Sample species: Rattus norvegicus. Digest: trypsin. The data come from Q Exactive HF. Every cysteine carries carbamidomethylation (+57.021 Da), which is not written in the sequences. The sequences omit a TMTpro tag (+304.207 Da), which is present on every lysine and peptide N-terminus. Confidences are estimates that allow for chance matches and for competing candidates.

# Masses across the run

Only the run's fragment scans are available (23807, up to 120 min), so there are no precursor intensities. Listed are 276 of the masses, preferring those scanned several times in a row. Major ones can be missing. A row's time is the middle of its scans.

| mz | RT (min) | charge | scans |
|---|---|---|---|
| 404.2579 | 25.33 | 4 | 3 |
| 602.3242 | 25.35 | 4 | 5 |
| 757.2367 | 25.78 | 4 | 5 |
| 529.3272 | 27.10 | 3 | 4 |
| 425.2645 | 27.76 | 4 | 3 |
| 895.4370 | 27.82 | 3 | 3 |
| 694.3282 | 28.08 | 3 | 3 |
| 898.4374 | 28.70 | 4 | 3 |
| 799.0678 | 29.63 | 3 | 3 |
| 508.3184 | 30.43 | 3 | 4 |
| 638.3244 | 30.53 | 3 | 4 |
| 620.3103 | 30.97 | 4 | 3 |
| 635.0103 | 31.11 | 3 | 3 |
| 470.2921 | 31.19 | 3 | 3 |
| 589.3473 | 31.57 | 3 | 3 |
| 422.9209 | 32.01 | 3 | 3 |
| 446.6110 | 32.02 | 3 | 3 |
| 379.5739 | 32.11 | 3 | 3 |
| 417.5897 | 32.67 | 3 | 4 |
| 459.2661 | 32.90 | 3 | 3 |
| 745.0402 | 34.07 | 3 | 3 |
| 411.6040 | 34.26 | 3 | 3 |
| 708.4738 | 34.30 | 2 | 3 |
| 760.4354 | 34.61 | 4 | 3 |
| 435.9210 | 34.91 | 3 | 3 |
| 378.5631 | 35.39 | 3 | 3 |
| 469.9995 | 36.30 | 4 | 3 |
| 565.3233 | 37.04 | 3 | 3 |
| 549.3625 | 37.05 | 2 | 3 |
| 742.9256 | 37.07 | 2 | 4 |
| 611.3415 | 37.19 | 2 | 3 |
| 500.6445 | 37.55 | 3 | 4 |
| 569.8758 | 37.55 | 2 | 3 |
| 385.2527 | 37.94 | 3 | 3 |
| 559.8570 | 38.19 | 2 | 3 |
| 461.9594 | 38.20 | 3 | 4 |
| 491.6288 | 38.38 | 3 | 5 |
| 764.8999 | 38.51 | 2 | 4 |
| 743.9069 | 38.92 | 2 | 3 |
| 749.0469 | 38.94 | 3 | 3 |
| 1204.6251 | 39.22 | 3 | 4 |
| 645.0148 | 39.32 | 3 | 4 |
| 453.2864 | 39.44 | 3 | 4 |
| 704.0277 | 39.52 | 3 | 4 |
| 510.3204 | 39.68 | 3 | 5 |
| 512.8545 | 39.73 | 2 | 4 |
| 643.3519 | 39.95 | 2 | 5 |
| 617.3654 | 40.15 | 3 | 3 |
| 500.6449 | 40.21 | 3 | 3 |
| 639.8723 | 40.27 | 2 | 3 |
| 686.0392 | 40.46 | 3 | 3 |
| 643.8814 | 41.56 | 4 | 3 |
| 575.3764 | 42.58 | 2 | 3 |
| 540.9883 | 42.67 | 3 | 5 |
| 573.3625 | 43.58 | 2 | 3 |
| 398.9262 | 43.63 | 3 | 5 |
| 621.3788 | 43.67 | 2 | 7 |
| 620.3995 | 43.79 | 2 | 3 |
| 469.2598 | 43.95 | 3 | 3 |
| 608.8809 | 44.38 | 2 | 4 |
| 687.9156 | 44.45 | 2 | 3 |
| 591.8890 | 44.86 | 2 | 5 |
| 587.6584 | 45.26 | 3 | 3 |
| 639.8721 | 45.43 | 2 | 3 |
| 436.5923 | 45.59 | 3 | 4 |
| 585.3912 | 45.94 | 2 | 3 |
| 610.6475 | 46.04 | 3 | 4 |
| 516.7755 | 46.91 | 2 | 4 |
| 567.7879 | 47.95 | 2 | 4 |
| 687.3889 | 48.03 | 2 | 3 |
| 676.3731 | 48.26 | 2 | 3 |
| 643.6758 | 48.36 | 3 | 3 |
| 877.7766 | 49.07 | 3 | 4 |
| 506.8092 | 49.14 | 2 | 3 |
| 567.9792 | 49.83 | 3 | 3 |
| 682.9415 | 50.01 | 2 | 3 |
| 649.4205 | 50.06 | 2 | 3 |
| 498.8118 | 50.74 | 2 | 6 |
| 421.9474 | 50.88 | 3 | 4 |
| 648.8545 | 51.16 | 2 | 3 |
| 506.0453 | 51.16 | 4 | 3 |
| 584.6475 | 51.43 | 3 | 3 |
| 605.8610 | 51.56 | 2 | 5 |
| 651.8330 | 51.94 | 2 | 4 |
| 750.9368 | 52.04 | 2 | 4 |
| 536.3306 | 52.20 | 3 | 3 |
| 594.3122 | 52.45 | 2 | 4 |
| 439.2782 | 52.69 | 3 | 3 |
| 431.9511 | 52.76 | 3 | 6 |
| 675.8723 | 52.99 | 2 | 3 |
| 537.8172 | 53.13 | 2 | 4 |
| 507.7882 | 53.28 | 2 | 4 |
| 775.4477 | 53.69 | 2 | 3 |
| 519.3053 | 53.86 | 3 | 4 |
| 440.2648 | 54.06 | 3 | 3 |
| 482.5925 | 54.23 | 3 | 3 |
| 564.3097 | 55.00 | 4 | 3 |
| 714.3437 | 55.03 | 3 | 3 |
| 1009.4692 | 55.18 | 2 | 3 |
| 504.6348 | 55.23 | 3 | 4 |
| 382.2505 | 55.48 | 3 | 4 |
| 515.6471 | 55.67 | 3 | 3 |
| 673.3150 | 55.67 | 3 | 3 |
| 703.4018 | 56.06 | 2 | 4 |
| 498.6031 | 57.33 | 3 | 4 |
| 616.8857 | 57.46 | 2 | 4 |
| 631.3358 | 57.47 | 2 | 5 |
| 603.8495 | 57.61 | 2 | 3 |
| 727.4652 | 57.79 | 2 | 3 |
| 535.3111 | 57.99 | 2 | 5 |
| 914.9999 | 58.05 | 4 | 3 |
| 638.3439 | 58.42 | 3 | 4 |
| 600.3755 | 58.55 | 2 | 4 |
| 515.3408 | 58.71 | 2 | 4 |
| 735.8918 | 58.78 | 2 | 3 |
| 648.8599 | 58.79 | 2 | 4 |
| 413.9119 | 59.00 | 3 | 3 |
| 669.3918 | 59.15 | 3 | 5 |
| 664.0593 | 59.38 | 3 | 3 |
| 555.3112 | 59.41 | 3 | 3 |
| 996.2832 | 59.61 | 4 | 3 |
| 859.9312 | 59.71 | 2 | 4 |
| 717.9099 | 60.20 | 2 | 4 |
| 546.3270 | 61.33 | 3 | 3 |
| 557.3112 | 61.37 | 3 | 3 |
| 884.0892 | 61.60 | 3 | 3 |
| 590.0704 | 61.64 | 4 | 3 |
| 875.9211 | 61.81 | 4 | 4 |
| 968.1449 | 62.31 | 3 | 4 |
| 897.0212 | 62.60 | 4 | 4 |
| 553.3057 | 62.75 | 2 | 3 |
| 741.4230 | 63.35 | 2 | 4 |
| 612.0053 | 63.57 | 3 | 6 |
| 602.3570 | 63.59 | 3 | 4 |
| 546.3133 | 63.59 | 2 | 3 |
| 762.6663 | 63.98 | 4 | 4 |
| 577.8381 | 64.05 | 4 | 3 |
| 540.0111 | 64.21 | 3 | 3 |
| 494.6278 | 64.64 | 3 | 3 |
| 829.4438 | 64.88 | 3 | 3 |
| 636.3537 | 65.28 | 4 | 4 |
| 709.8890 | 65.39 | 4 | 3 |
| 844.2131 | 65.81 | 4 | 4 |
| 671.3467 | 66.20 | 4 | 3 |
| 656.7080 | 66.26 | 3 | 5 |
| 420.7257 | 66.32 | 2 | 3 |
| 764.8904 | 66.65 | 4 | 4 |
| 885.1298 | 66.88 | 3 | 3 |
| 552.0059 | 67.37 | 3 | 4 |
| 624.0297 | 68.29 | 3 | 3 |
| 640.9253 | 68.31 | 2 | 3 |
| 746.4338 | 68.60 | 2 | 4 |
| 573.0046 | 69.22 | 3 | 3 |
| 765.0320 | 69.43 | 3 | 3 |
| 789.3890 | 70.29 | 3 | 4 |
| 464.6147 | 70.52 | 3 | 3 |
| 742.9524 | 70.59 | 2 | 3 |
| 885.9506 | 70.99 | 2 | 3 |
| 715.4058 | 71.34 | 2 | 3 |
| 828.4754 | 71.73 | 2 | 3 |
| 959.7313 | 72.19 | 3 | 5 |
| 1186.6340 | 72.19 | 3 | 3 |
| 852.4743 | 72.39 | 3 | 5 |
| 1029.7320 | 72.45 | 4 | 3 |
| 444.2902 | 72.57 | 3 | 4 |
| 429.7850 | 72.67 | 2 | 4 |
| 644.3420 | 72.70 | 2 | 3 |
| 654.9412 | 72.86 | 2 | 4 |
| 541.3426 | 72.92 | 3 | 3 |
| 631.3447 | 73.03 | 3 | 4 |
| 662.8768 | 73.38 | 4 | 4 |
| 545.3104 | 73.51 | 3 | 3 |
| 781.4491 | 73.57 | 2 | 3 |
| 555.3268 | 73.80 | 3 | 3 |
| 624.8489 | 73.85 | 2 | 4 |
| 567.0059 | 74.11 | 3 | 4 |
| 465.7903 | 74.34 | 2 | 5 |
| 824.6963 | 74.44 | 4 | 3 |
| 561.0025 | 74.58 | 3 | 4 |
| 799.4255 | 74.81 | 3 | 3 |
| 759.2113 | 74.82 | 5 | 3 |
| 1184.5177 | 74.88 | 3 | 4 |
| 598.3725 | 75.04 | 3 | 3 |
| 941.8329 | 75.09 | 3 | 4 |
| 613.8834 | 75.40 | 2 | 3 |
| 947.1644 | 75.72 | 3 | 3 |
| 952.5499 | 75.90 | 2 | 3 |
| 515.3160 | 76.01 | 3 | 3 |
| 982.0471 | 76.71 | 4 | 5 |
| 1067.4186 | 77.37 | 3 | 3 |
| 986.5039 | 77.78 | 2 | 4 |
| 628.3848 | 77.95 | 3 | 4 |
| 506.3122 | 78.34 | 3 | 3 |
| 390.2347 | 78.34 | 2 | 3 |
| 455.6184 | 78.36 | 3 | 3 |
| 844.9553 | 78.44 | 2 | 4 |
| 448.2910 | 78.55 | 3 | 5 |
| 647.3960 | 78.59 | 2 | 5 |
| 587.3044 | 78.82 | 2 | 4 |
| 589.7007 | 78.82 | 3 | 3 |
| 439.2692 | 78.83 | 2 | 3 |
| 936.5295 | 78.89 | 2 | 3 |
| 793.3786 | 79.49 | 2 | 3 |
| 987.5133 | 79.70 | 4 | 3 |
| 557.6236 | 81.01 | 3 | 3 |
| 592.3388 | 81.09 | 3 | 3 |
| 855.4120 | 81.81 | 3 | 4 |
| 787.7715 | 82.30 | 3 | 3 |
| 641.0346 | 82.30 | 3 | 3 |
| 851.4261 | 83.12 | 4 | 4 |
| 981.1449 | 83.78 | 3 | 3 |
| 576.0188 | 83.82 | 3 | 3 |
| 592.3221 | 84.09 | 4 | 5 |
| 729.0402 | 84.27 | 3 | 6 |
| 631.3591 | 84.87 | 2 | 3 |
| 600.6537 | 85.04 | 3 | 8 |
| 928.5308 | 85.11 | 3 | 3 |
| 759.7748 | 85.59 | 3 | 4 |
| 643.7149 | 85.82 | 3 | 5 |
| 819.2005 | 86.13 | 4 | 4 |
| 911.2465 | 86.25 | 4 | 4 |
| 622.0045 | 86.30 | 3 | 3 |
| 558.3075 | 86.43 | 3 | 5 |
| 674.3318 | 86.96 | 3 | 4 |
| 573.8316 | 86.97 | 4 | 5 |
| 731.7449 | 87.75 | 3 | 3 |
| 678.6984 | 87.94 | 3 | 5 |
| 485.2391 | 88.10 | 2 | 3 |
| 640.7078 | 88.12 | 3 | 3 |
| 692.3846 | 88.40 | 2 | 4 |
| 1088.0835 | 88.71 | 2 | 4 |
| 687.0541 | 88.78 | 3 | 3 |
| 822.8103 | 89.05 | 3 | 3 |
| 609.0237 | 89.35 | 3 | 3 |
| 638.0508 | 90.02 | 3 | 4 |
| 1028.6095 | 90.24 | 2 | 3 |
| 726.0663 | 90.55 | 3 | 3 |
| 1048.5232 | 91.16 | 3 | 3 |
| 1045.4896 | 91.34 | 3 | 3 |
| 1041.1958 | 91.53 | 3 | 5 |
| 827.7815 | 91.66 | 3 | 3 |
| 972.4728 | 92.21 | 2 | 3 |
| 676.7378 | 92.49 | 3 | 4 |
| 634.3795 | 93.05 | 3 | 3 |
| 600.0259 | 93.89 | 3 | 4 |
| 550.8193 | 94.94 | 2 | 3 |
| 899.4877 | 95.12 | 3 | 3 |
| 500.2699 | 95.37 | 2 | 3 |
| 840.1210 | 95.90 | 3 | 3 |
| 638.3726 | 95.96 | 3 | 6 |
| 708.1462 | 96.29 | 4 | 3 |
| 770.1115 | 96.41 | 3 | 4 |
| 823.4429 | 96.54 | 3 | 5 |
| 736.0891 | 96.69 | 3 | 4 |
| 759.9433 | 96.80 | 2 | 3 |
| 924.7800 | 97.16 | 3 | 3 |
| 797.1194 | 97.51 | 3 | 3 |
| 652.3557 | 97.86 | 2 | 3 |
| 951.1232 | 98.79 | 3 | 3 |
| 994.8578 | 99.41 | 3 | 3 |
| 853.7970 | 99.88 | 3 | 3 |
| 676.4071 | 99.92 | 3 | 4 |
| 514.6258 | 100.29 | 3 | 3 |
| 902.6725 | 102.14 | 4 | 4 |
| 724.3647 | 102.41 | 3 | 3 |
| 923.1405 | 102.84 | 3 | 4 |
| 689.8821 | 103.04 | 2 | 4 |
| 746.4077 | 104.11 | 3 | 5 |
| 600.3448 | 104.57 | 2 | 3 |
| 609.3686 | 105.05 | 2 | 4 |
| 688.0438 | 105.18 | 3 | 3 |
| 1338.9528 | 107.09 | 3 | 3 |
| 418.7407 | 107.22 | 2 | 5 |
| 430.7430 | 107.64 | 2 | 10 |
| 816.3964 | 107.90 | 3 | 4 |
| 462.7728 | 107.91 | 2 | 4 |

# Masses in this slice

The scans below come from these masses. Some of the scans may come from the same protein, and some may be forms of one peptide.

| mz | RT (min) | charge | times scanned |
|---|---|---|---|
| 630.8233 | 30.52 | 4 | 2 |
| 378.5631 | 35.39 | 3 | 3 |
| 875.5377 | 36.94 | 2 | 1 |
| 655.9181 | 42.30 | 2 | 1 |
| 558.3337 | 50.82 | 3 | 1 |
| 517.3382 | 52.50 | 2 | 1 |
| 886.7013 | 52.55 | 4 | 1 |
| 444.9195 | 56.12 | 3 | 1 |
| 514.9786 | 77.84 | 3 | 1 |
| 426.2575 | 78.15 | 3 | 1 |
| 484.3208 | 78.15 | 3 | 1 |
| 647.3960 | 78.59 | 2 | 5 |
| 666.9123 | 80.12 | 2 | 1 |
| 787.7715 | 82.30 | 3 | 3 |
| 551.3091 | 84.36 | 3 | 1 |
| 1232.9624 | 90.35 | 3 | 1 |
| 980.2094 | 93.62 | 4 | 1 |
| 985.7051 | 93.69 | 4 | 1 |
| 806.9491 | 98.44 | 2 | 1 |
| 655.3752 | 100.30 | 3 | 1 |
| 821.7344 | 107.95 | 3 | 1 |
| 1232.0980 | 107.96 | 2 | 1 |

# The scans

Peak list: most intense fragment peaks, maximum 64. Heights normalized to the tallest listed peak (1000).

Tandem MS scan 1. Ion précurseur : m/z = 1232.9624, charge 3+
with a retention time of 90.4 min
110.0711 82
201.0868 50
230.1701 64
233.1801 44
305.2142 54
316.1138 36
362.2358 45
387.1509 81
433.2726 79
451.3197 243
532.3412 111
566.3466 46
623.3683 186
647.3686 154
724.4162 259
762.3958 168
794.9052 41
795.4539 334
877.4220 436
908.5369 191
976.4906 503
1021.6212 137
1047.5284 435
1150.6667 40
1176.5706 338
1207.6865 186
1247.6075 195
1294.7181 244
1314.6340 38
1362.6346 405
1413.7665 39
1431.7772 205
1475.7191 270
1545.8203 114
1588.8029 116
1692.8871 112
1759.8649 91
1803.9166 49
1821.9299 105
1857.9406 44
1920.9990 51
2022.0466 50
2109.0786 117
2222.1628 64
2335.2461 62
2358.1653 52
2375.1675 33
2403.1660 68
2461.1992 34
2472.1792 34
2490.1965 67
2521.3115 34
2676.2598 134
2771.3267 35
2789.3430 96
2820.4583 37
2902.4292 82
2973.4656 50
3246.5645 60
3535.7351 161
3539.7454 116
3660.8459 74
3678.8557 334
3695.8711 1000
Fragment ions:
451.32	y1
566.35	y2
623.37	y3
724.42	y4
795.45	y5
908.54	y6
1021.62	y7
1150.67	y8
1207.69	y9
1294.72	y10
1431.78	y11
1545.82	y12
1692.89	y13
1821.93	y14
1921.00	y15
2022.05	y16
2109.08	y17
2222.16	y18
2335.25	y19
2521.31	y21
2820.46	y24
362.24	b1
433.27	b2
532.34	b3
647.37	b4
762.40	b5
877.42	b6
976.49	b7
1047.53	b8
1176.57	b9
1247.61	b10
1362.63	b11
1475.72	b12
1588.80	b13
2403.17	b20
2490.20	b21
2676.26	b23
2789.34	b24
2902.43	b25
2973.47	b26
3246.56	b29
1413.77	y11-H2O
1803.92	y14-H2O
1857.94	b16-H2O
2472.18	b21-H2O
2771.33	b24-H2O
2375.17	a20
201.09	int. AE
316.11	int. EAD
387.15	int. AEAD
110.07	imm(H)
305.21	tag ion
Potential peptides:
1. GAVDDDVAEADIISTVEFNHSGELLATGDK (near certain)

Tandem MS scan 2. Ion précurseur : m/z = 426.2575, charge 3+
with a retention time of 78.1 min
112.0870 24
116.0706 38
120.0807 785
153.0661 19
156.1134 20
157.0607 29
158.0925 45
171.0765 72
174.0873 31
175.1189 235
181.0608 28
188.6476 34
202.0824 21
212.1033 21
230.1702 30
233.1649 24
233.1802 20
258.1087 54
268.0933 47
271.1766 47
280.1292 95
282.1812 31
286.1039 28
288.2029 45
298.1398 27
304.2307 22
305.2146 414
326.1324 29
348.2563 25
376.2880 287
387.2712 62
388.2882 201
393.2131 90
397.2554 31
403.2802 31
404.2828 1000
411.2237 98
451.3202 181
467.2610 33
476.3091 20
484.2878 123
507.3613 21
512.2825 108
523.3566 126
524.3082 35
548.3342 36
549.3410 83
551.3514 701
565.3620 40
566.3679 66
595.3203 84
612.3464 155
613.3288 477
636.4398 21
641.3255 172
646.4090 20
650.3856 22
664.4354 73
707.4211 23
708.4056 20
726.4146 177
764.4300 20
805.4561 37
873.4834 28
Fragment ions:
175.12	y1
288.20	y2
387.27	y3
484.29	y4
613.33	y5
726.41	y6
873.48	y7
404.28	b1
551.35	b2
664.44	b3
158.09	y1-NH3
271.18	y2-NH3
467.26	y4-NH3
595.32	y5-H2O
708.41	y6-H2O
376.29	a1
523.36	a2
636.44	a3
326.13	int. EN[Ammonia-loss]V
112.09	imm(R-NH3)
120.08	imm(F)
305.21	tag ion
Potential peptides:
1. VFLEN[Ammonia-loss]VIR (likely)

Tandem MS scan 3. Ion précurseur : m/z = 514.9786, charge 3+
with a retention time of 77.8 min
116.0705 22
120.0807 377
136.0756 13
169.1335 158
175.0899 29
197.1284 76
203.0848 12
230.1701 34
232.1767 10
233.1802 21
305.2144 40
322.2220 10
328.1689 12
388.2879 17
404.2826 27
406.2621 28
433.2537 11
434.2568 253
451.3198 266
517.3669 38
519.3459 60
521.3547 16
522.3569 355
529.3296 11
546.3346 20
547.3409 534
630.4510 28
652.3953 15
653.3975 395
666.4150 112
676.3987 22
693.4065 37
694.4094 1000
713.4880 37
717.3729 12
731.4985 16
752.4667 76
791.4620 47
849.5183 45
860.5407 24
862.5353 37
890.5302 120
Fragment ions:
451.32	y1
522.36	y2
653.40	y3
752.47	y4
849.52	y5
434.26	b1
547.34	b2
694.41	b3
791.46	b4
890.53	b5
529.33	b2-H2O
676.40	b3-H2O
406.26	a1
519.35	a2
666.42	a3
862.54	a5
169.13	int. PV-CO
175.09	int. MA-CO
197.13	int. PV
203.08	int. MA
328.17	int. PVM
120.08	imm(F)
305.21	tag ion
Potential peptides:
1. EIFPVMAK (near certain)

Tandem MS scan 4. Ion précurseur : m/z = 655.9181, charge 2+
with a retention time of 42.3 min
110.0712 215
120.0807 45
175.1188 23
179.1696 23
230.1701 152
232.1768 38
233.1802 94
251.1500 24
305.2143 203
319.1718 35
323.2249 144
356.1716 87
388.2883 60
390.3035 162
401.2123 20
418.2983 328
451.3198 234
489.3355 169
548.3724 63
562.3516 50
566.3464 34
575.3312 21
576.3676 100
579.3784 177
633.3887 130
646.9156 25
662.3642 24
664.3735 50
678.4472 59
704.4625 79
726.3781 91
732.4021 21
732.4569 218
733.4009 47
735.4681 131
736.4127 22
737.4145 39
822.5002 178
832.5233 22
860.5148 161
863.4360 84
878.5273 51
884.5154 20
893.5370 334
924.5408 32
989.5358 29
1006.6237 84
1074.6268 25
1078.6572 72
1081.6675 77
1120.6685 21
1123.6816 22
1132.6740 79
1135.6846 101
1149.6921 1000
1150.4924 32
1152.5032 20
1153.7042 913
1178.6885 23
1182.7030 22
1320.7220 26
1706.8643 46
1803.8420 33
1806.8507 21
Fragment ions:
451.32	y1
579.38	y2
678.45	y3
735.47	y4
822.50	y5
893.54	y6
418.30	b1
489.34	b2
576.37	b3
633.39	b4
732.46	b5
860.51	b6
562.35	y2-NH3
390.30	a1
548.37	a3
704.46	a5
832.52	a6
646.92	precursor-H2O^2
305.21	tag ion
Potential peptides:
1. IASGVQK (near certain)

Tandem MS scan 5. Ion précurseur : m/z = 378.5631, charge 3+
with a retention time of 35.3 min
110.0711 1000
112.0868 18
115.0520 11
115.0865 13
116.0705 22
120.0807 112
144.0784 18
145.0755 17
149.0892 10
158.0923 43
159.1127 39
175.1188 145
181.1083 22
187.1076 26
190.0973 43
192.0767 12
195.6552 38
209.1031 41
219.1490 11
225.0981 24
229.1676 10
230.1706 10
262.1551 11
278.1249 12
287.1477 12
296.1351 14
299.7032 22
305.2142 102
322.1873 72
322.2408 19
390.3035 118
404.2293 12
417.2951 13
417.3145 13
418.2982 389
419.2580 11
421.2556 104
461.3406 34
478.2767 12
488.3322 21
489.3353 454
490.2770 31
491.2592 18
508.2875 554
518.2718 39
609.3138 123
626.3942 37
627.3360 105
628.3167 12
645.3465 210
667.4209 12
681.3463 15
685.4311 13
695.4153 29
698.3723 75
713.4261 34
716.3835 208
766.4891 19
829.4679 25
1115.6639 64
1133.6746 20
Fragment ions:
175.12	y1
322.19	y2
421.26	y3
508.29	y4
645.35	y5
716.38	y6
418.30	b1
489.34	b2
626.39	b3
713.43	b4
158.09	y1-NH3
404.23	y3-NH3
490.28	y4-H2O
491.26	y4-NH3
627.34	y5-H2O
628.32	y5-NH3
698.37	y6-H2O
695.42	b4-H2O
390.30	a1
461.34	a2
685.43	a4
1133.67	precursor
159.11	int. SV-CO
181.11	int. AH-CO
187.11	int. SV
209.10	int. AH
225.10	int. HS
278.12	int. AHS-H2O
296.14	int. AHS
110.07	imm(H)
112.09	imm(R-NH3)
120.08	imm(F)
305.21	tag ion
Potential peptides:
1. IAHSVFR (near certain)

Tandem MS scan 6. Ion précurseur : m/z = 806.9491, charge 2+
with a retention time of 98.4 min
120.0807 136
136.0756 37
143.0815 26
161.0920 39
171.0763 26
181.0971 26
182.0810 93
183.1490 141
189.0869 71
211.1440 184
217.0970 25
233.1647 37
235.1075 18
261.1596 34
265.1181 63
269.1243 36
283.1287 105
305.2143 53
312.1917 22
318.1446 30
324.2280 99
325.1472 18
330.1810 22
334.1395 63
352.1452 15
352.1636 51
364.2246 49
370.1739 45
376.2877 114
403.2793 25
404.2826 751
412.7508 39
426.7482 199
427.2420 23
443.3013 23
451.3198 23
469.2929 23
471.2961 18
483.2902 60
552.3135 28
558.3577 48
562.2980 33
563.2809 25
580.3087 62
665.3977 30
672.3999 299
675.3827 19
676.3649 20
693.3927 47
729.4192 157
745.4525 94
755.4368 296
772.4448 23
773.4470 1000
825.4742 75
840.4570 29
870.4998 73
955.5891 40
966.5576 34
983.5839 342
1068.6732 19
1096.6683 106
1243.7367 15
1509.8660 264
Fragment ions:
182.08	y1
283.13	y2
840.46	y7
404.28	b1
558.36	b3
672.40	b4
773.45	b5
870.50	b6
983.58	b7
1096.67	b8
1243.74	b9
265.12	y2-H2O
755.44	b5-H2O
966.56	b7-NH3
376.29	a1
745.45	a5
955.59	a7
1068.67	a8
161.09	int. ST-CO
171.08	int. ST-H2O
183.15	int. PL-CO
189.09	int. ST
211.14	int. PL
217.10	int. FS-H2O
233.16	int. LF-CO
235.11	int. FS
261.16	int. LF
269.12	int. PGN
312.19	int. TPL
324.23	int. PLL
370.17	int. PGNT
471.30	int. PLLF
580.31	int. PGNTPL
120.08	imm(F)
136.08	imm(Y)
305.21	tag ion
Potential peptides:
1. VPGNTPLLFSTY (near certain)

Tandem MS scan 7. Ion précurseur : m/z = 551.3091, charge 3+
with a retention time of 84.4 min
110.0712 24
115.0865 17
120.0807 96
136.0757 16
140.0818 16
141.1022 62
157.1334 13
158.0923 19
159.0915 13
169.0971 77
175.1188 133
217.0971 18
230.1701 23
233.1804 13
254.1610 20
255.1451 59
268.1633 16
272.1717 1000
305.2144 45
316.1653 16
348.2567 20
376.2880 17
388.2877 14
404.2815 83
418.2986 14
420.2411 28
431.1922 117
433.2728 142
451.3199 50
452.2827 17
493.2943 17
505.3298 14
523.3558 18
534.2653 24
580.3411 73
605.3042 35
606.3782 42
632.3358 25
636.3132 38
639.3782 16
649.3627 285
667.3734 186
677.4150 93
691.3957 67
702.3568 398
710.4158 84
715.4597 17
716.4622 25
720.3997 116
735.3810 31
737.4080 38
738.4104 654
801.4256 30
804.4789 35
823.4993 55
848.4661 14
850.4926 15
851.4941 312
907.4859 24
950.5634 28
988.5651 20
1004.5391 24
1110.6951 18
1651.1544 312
Fragment ions:
175.12	y1
272.17	y2
534.27	y4
605.30	y5
702.36	y6
801.43	y7
433.27	b1
580.34	b2
667.37	b3
738.41	b4
851.49	b5
950.56	b6
158.09	y1-NH3
254.16	y2-H2O
255.15	y2-NH3
649.36	b3-H2O
720.40	b4-H2O
639.38	a3
710.42	a4
823.50	a5
141.10	int. PA-CO
169.10	int. PA
268.16	int. VPA
316.17	int. PAF
431.19	int. PAFD
120.08	imm(F)
305.21	tag ion
Potential peptides:
1. QFSALVPAFDPR (near certain)

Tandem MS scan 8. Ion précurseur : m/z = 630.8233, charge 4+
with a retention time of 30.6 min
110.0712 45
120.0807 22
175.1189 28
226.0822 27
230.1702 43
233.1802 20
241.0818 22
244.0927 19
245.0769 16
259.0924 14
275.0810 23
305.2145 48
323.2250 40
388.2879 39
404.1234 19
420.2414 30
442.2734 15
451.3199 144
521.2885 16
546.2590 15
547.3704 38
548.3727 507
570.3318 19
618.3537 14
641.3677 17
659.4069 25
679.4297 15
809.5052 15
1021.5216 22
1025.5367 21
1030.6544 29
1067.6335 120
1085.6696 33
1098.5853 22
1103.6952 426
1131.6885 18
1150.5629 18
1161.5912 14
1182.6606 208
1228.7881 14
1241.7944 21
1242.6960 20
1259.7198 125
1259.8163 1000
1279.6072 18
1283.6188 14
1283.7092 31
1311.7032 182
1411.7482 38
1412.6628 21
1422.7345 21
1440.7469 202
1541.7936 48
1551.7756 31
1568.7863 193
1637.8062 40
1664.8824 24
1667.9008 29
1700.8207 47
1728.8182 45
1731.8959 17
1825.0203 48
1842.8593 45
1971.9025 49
Fragment ions:
451.32	y1
548.37	y2
420.24	b1
521.29	b2
1067.63	b4
1182.66	b5
1311.70	b6
1440.75	b7
659.41	y3-H2O
1422.73	b7-H2O
1551.78	b8-H2O
1283.71	a6
404.12	int. ECN
305.21	tag ion
Potential peptides:
1. DTNKDEEECNEPK (near certain)

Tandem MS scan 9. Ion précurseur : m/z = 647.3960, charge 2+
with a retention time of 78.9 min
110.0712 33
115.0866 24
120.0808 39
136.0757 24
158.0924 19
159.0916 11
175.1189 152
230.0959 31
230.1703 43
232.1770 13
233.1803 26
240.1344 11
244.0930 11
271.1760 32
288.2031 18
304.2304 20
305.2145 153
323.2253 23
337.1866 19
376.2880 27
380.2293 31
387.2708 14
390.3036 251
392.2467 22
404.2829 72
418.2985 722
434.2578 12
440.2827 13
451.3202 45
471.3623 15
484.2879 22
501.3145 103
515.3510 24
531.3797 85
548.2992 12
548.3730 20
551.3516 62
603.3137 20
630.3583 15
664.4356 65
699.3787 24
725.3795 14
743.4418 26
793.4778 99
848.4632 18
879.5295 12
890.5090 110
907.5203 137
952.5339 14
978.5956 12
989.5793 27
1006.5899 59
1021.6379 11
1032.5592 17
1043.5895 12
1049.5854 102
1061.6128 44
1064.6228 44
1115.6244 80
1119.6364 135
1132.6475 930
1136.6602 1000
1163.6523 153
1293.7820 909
Fragment ions:
175.12	y1
288.20	y2
387.27	y3
501.31	y4
630.36	y5
743.44	y6
890.51	y7
404.28	b1
551.35	b2
664.44	b3
793.48	b4
907.52	b5
1006.59	b6
158.09	y1-NH3
271.18	y2-NH3
484.29	y4-NH3
376.29	a1
879.53	a5
978.60	a6
1293.78	precursor
120.08	imm(F)
305.21	tag ion
Potential peptides:
1. VFLENVIR (near certain)

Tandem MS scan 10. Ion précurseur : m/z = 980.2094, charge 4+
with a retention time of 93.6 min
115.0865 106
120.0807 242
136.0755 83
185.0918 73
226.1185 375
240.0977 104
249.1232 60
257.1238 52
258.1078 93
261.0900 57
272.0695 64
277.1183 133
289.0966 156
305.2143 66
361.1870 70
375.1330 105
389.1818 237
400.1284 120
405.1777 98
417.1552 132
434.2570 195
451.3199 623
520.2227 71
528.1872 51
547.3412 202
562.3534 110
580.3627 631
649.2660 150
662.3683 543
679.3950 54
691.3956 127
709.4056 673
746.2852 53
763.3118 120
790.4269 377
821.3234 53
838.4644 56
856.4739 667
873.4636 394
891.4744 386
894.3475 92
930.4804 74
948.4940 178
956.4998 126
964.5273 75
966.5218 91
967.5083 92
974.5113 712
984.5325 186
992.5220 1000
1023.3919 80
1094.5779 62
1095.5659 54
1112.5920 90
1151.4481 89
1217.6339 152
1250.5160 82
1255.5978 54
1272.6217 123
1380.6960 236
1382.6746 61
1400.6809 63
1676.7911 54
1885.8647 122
Fragment ions:
451.32	y1
580.36	y2
709.41	y3
856.47	y4
984.53	y5
1112.59	y6
1272.62	y7
1400.68	y8
1676.79	y10
434.26	b1
547.34	b2
662.37	b3
790.43	b4
891.47	b5
992.52	b6
1217.63	b8
1380.70	b9
1885.86	b13
562.35	y2-H2O
691.40	y3-H2O
838.46	y4-H2O
966.52	y5-H2O
967.51	y5-NH3
1094.58	y6-H2O
1095.57	y6-NH3
1255.60	y7-NH3
1382.67	y8-H2O
873.46	b5-H2O
974.51	b6-H2O
964.53	a6
226.12	int. PQ
240.10	int. EQ-H2O
249.12	int. FE-CO
257.12	int. QQ
258.11	int. EQ
261.09	int. ME
277.12	int. FE
289.10	int. QC
375.13	int. MEN
389.18	int. PQY
405.18	int. FEQ
417.16	int. QCQ
520.22	int. PQYM
649.27	int. PQYME
763.31	int. PQYMEN
120.08	imm(F)
136.08	imm(Y)
305.21	tag ion
Potential peptides:
1. ELDQTTPQYMENMEQVFEQCQQFEEK (near certain)

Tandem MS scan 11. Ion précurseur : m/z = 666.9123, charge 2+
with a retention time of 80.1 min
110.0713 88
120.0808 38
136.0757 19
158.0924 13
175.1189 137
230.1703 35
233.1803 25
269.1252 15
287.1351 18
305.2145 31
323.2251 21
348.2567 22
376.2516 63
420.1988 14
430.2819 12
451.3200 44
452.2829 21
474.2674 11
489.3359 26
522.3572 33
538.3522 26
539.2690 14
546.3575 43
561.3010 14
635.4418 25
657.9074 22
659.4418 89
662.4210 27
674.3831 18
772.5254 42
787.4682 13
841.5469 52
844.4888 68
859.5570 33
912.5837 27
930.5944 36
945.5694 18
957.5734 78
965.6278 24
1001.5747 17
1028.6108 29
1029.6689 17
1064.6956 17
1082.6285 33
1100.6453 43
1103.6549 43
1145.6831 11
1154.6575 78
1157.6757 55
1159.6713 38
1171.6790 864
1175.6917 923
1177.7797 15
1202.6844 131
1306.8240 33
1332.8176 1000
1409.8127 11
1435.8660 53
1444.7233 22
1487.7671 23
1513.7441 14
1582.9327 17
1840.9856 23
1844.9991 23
Fragment ions:
175.12	y1
474.27	y4
561.30	y5
674.38	y6
787.47	y7
844.49	y8
957.57	y9
376.25	b1
489.34	b2
546.36	b3
659.44	b4
772.53	b5
859.56	b6
930.59	b7
1029.67	b8
158.09	y1-NH3
287.14	y2-NH3
841.55	b6-H2O
912.58	b7-H2O
348.26	a1
657.91	precursor-H2O^2
1332.82	precursor
305.21	tag ion
Potential peptides:
1. ALGLLSAVER (near certain)

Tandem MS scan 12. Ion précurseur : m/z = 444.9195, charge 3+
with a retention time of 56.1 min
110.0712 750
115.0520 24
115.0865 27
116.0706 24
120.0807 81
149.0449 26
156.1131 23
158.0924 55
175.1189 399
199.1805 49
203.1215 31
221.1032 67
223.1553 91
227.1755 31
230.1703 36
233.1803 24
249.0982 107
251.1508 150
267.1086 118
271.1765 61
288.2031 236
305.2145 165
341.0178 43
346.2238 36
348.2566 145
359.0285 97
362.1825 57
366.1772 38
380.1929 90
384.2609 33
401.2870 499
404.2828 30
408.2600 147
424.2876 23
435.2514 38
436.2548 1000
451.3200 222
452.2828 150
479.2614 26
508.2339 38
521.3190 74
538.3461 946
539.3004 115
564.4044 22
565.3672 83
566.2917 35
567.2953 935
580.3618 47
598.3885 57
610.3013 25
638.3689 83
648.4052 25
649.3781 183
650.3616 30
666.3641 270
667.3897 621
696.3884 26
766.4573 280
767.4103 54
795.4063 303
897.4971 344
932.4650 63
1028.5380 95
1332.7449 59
Fragment ions:
175.12	y1
288.20	y2
401.29	y3
538.35	y4
667.39	y5
766.46	y6
897.50	y7
436.25	b1
567.30	b2
666.36	b3
795.41	b4
932.47	b5
158.09	y1-NH3
271.18	y2-NH3
384.26	y3-NH3
521.32	y4-NH3
649.38	y5-H2O
650.36	y5-NH3
408.26	a1
539.30	a2
638.37	a3
767.41	a4
1332.74	precursor
199.18	int. LL-CO
223.16	int. HL-CO
227.18	int. LL
249.10	int. EH-H2O
251.15	int. HL
267.11	int. EH
362.18	int. EHL-H2O
366.18	int. VEH
380.19	int. EHL
479.26	int. VEHL
110.07	imm(H)
305.21	tag ion
Potential peptides:
1. MMVEHLLR (near certain)

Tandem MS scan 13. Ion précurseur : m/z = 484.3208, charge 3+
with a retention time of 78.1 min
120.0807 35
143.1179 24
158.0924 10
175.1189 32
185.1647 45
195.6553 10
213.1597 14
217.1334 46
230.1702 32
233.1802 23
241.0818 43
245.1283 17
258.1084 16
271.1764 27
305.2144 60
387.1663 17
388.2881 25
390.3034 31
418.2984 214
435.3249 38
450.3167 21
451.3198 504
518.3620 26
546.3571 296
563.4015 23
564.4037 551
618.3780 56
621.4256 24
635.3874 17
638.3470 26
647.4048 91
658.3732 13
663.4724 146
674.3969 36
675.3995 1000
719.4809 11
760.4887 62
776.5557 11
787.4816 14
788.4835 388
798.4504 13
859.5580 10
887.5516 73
Fragment ions:
451.32	y1
564.40	y2
663.47	y3
776.56	y4
418.30	b1
546.36	b2
675.40	b3
788.48	b4
887.55	b5
658.37	b3-NH3
390.30	a1
518.36	a2
647.40	a3
760.49	a4
859.56	a5
185.16	int. LV-CO
213.16	int. LV
258.11	int. QE
305.21	tag ion
Potential peptides:
1. LQELVLK (near certain)

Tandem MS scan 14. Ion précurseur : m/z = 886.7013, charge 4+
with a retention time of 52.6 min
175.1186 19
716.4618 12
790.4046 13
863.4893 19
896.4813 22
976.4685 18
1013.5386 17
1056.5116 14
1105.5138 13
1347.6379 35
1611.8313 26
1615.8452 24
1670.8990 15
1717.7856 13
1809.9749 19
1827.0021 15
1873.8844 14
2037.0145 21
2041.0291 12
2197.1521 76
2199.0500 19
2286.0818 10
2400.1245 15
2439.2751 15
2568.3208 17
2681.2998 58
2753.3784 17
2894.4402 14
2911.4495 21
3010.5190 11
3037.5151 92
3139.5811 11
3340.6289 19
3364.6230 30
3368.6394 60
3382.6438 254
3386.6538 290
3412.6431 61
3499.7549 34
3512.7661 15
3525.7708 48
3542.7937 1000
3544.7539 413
Fragment ions:
175.12	y1
790.40	y7
976.47	y9
1105.51	y10
1347.64	y12
1717.79	y16
1873.88	y17
2199.05	y20
2286.08	y21
2400.12	y22
2681.30	y25
3037.52	y28
863.49	b5
1670.90	b13
1827.00	b14
2197.15	b18
2439.28	b20
2568.32	b21
3139.58	b27
1809.97	b14-NH3
2894.44	b25-H2O
Potential peptides:
1. SDSLRPALNSPVERPGTDLEEGEASVQTER (very likely)

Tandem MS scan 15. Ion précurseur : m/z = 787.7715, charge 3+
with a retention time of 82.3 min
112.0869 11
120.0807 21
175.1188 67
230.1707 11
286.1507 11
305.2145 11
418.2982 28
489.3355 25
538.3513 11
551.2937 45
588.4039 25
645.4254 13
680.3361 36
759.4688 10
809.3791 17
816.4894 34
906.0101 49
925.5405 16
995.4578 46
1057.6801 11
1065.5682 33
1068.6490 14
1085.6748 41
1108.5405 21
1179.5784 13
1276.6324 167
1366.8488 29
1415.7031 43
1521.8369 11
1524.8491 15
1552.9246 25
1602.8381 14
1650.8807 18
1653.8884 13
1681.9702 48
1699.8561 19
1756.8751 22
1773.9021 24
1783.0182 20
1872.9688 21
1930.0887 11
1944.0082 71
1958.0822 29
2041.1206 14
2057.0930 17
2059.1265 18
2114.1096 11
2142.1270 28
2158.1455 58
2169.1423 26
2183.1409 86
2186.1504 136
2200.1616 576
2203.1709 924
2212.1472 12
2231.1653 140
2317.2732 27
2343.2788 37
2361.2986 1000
Fragment ions:
175.12	y1
551.29	y4
680.34	y5
809.38	y6
995.46	y7
1108.54	y8
1179.58	y9
1276.63	y10
1602.84	y13
1773.90	y15
1872.97	y16
1944.01	y17
418.30	b1
489.34	b2
588.40	b3
645.43	b4
759.47	b5
816.49	b6
1085.67	b8
1366.85	b11
1552.92	b12
1681.97	b13
906.01	b14^2
1958.08	b15
2059.13	b16
286.15	y2-NH3
1415.70	y11-NH3
1699.86	y14-NH3
1756.88	y15-NH3
1068.65	b8-NH3
2041.12	b16-H2O
1057.68	a8
1930.09	a15
2361.30	precursor
112.09	imm(R-NH3)
120.08	imm(F)
305.21	tag ion
Potential peptides:
1. LAVGNGLRPAIWEEFTQR (near certain)

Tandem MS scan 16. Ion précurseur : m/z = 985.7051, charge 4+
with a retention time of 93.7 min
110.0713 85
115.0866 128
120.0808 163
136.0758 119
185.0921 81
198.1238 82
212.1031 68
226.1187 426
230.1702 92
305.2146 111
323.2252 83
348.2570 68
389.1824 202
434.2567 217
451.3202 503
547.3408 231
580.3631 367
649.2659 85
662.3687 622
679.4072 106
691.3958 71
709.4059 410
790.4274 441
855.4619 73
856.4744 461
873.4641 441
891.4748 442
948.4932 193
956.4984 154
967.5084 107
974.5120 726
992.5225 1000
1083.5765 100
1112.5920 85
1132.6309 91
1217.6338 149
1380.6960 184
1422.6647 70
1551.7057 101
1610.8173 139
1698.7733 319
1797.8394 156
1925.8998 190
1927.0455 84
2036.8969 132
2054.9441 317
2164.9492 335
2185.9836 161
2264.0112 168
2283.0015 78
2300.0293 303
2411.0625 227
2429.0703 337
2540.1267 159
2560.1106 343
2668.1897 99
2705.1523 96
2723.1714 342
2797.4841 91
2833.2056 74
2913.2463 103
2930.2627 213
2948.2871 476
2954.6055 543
Fragment ions: none
Potential peptides: unassigned

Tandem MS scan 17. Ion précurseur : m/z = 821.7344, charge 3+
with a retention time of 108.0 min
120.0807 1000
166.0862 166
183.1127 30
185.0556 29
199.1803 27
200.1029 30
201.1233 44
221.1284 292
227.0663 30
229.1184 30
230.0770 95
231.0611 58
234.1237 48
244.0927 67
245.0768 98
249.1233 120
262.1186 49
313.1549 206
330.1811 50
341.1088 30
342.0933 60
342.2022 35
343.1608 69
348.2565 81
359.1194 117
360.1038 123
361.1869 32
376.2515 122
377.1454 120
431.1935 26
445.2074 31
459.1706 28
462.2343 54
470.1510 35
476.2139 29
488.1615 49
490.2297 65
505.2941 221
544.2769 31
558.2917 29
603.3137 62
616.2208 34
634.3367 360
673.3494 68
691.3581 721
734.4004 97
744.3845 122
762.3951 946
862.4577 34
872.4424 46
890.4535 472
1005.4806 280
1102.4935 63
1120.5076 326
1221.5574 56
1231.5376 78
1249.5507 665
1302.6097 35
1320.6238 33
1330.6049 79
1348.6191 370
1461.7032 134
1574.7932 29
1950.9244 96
Fragment ions:
166.09	y1
313.15	y2
376.25	b1
505.29	b2
634.34	b3
691.36	b4
762.40	b5
890.45	b6
1005.48	b7
1120.51	b8
1249.55	b9
1348.62	b10
1461.70	b11
1574.79	b12
1950.92	b15
673.35	b4-H2O
744.38	b5-H2O
872.44	b6-H2O
1102.49	b8-H2O
1231.54	b9-H2O
1330.60	b10-H2O
348.26	a1
734.40	a5
862.46	a6
1221.56	a9
1320.62	a10
183.11	int. VT-H2O
200.10	int. AQ
201.12	int. VT
221.13	int. TF-CO
227.07	int. DE-H2O
229.12	int. EV
230.08	int. DN
231.06	int. DD
234.12	int. NF-CO
244.09	int. QD
245.08	int. DE
249.12	int. TF
262.12	int. NF
342.09	int. DDE-H2O
342.20	int. EVL
343.16	int. LDN
359.12	int. QDD
360.10	int. DDE
361.19	int. NFV
377.15	int. DNF
459.17	int. DDEV
462.23	int. NFVT
476.21	int. DNFV
488.16	int. QDDE
490.23	int. LDNF
120.08	imm(F)
Potential peptides:
1. AEEGAQDDEVLLDNFVTFF (near certain)

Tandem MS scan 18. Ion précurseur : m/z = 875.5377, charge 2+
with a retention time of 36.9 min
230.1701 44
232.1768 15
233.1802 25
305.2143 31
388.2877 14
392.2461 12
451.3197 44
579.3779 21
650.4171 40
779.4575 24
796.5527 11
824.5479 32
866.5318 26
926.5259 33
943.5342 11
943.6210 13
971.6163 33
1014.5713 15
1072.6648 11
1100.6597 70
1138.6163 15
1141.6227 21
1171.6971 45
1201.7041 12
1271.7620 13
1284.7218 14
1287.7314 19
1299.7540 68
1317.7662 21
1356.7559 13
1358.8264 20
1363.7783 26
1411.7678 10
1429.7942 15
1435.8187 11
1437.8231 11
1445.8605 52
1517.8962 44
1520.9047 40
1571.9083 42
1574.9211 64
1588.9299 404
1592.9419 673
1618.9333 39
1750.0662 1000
Fragment ions:
451.32	y1
579.38	y2
650.42	y3
779.46	y4
926.53	y5
1358.83	y6
392.25	b1
824.55	b2
971.62	b3
1100.66	b4
1171.70	b5
1299.75	b6
796.55	a2
943.62	a3
1072.66	a4
1271.76	a6
866.53	precursor-H2O^2
1750.07	precursor
305.21	tag ion
Potential peptides:
1. SKFEAQK (near certain)

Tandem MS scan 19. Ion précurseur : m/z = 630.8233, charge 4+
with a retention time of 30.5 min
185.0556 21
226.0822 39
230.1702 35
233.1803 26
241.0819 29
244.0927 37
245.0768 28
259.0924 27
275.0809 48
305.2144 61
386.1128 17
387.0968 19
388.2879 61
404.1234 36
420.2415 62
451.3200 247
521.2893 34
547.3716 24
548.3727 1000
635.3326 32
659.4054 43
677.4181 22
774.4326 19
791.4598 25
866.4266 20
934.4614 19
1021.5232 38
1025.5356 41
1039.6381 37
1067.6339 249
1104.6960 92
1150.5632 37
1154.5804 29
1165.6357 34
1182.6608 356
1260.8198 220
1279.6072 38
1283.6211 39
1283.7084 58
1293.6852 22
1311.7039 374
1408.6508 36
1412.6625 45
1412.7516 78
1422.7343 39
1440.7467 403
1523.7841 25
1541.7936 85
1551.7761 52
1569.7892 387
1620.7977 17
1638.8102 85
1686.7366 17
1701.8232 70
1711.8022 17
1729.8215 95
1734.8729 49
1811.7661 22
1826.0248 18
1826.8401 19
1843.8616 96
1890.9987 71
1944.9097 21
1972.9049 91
The same precursor as scan 8 and at about the same time. Shared peaks include that scan's b1, b2, b4, b5, b6, b7, y1 and y2.
Fragment ions:
451.32	y1
548.37	y2
677.42	y3
791.46	y4
420.24	b1
521.29	b2
635.33	b3
1067.63	b4
1182.66	b5
1311.70	b6
1440.75	b7
1569.79	b8
1729.82	b9
1843.86	b10
1972.90	b11
659.41	y3-H2O
774.43	y4-NH3
934.46	y5-NH3
1165.64	b5-NH3
1293.69	b6-H2O
1422.73	b7-H2O
1551.78	b8-H2O
1711.80	b9-H2O
1826.84	b10-NH3
1039.64	a4
1283.71	a6
1412.75	a7
1541.79	a8
1701.82	a9
1944.91	a11
226.08	int. NE-H2O
241.08	int. EE-H2O
244.09	int. NE
245.08	int. DE
259.09	int. EE
275.08	int. CN
386.11	int. ECN-H2O
404.12	int. ECN
305.21	tag ion
Potential peptides:
1. DTNKDEEECNEPK (near certain)

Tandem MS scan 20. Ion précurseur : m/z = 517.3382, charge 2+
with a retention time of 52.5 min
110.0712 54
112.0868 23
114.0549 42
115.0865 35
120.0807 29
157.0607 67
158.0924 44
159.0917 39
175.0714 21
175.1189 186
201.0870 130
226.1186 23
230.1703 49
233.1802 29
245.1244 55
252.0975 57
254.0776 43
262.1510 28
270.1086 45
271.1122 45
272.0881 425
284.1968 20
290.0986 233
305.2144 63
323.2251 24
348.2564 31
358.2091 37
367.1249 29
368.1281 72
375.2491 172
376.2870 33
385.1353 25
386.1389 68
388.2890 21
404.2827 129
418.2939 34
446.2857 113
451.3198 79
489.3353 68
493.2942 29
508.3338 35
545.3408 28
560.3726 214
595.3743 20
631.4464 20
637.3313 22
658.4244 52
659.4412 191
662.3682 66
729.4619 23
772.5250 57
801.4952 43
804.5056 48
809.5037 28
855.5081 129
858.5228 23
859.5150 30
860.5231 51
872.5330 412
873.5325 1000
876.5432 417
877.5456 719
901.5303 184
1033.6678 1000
Fragment ions:
175.12	y1
262.15	y2
545.34	y5
658.42	y6
489.34	b2
560.37	b3
659.44	b4
772.53	b5
158.09	y1-NH3
245.12	y2-NH3
358.21	y3-NH3
348.26	a1
631.45	a4
508.33	precursor-H2O^2
1033.67	precursor
112.09	imm(R-NH3)
305.21	tag ion
Potential peptides:
1. AIAVLSR (very likely)

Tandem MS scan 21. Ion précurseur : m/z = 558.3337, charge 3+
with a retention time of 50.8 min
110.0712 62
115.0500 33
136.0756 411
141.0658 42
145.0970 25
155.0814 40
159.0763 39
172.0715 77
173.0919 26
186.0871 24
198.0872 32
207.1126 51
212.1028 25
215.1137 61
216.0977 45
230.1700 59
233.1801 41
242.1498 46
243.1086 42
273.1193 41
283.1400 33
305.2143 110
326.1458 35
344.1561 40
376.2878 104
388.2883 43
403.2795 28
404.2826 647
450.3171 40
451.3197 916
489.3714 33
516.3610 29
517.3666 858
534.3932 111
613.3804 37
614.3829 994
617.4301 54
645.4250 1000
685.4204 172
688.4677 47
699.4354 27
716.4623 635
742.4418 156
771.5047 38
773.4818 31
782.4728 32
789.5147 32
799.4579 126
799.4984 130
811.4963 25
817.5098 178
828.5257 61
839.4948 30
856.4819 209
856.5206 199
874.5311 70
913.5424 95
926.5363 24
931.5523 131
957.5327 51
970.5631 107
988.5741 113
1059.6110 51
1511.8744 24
Fragment ions:
451.32	y1
614.38	y2
685.42	y3
742.44	y4
799.46	y5
856.48	y6
957.53	y7
404.28	b1
517.37	b2
645.43	b3
716.46	b4
817.51	b5
874.53	b6
931.55	b7
988.57	b8
1059.61	b9
699.44	b4-NH3
799.50	b5-H2O
856.52	b6-H2O
913.54	b7-H2O
970.56	b8-H2O
376.29	a1
489.37	a2
617.43	a3
688.47	a4
789.51	a5
115.05	int. GG
141.07	int. TG-H2O
145.10	int. AT-CO
155.08	int. AT-H2O
159.08	int. TG
172.07	int. GGG
173.09	int. AT
186.09	int. GGA
198.09	int. TGG-H2O
216.10	int. TGG
242.15	int. IQ
243.11	int. GGGA
273.12	int. TGGG
136.08	imm(Y)
305.21	tag ion
Potential peptides:
1. VIQATGGGAYK (near certain)

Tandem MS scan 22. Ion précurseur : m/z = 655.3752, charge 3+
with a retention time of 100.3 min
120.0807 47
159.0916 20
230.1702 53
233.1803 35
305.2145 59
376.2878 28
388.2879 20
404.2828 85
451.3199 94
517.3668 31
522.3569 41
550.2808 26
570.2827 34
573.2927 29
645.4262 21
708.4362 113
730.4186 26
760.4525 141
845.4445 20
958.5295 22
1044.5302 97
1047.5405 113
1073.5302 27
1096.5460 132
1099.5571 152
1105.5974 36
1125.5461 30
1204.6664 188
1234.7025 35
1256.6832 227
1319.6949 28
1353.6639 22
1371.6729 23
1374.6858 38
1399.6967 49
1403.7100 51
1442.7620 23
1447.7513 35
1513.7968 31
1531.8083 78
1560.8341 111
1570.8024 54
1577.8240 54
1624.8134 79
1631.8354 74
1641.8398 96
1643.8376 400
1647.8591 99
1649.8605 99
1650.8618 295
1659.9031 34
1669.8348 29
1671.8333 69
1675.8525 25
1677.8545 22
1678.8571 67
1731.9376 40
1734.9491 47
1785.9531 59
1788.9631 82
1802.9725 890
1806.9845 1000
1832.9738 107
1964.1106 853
Fragment ions:
451.32	y1
522.36	y2
708.44	y3
845.44	y4
958.53	y5
1105.60	y6
1204.67	y7
1319.69	y8
1447.75	y9
1560.83	y10
404.28	b1
517.37	b2
645.43	b3
760.45	b4
1256.68	b8
1442.76	b9
1513.80	b10
376.29	a1
1964.11	precursor
120.08	imm(F)
159.09	imm(W)
305.21	tag ion
Potential peptides:
1. VLQDVFLDWAK with a sodium ion in place of a proton (+21.982 Da) (unlocalised) (very likely)

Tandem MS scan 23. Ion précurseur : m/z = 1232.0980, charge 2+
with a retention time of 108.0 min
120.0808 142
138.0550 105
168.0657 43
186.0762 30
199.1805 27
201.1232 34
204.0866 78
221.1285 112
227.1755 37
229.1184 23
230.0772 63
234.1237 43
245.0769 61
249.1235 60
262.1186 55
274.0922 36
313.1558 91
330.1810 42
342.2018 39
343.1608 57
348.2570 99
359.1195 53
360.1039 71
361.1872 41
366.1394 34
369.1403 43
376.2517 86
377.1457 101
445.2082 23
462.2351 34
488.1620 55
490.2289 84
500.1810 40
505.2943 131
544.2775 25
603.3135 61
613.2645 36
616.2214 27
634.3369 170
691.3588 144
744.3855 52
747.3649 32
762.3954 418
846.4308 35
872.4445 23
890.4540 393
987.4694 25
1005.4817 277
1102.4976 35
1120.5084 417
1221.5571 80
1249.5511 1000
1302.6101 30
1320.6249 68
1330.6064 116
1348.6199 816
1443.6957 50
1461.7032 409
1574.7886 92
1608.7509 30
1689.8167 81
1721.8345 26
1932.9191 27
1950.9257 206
Same neutral mass as scan 17, at another charge and at about the same time. Recurring here: scan 17's b7, b8, b9, b10, b11, b12, b15 and y2.
Fragment ions:
313.16	y2
376.25	b1
505.29	b2
634.34	b3
691.36	b4
762.40	b5
890.45	b6
1005.48	b7
1120.51	b8
1249.55	b9
1348.62	b10
1461.70	b11
1574.79	b12
1689.82	b13
1950.93	b15
744.39	b5-H2O
872.44	b6-H2O
987.47	b7-H2O
1102.50	b8-H2O
1330.61	b10-H2O
1443.70	b11-H2O
1932.92	b15-H2O
348.26	a1
1221.56	a9
1320.62	a10
199.18	int. LL-CO
201.12	int. VT
221.13	int. TF-CO
227.18	int. LL
229.12	int. EV
230.08	int. DN
234.12	int. NF-CO
245.08	int. DE
249.12	int. TF
262.12	int. NF
342.20	int. EVL
343.16	int. LDN
359.12	int. QDD
360.10	int. DDE
361.19	int. NFV
377.15	int. DNF
462.24	int. NFVT
488.16	int. QDDE
490.23	int. LDNF
120.08	imm(F)
Potential peptides:
1. AEEGAQDDEVLLDNFVTFF (near certain)

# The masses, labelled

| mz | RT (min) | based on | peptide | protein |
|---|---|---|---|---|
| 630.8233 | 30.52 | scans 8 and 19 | DTNKDEEECNEPK | Hectd1 |
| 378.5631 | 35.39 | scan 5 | IAHSVFR | Slc27a1 |
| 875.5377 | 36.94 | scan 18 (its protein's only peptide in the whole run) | SKFEAQK | Idh1 (rests on one peptide) |
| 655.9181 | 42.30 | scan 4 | IASGVQK | Lamc1 |
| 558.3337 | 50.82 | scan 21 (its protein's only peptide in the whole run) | VIQATGGGAYK | Pank4 (rests on one peptide) |
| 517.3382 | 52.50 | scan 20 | AIAVLSR | Dennd4b |
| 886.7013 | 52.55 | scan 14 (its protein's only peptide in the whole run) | SDSLRPALNSPVERPGTDLEEGEASVQTER | Amfr (rests on one peptide) |
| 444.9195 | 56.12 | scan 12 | MMVEHLLR | Maea |
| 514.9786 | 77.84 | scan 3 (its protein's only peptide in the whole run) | EIFPVMAK | Gmppb (rests on one peptide) |
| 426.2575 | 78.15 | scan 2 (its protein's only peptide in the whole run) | VFLEN[Ammonia-loss]VIR (uncertain) | H4c2, if the peptide is right (rests on one peptide) |
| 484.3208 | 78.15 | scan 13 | LQELVLK | Hectd1 |
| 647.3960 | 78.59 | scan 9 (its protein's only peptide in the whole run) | VFLENVIR | H4c2 (rests on one peptide) |
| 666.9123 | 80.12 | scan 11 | ALGLLSAVER | Dennd4b |
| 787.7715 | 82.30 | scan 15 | LAVGNGLRPAIWEEFTQR | a variant or close relative of Slc27a1 |
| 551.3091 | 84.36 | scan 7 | QFSALVPAFDPR | Hectd1 |
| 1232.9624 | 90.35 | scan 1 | GAVDDDVAEADIISTVEFNHSGELLATGDK | Ppp2r2a |
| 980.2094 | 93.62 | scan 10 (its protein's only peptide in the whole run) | ELDQTTPQYMENMEQVFEQCQQFEEK | Pacsin2 (rests on one peptide) |
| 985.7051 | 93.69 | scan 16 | unknown | - |
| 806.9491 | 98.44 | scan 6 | VPGNTPLLFSTY | Cyp46a1 |
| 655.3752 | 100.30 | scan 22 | VLQDVFLDWAK, carrying a sodium ion in place of a proton (+21.982 Da) at an undetermined site | Cyp46a1 |
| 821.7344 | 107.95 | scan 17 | AEEGAQDDEVLLDNFVTFF | Cyp46a1 |
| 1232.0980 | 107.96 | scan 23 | AEEGAQDDEVLLDNFVTFF | Cyp46a1 |

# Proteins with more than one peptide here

- Scans 5 and 15: 2 peptides of Long-chain fatty acid transport protein 1 (Slc27a1, P97849) or of its close relatives.
- Scans 6, 17, 22 and 23: 3 peptides of Cytochrome P450, family 46, subfamily a, polypeptide 1 (Cyp46a1, A0ABK0LFA2). These scans cover residues 59-69, 282-300 and 385-396 of its 507 residues.
- Scans 7, 8, 13 and 19: 3 peptides of E3 ubiquitin-protein ligase (Hectd1, D3ZLS5). These scans cover residues 499-511, 1770-1781 and 2388-2394 of its 2610 residues.
- Scans 11 and 20: 2 peptides of DENN domain containing 4B (Dennd4b, F1LTT7). These scans cover residues 305-314 and 328-334 of its 1514 residues.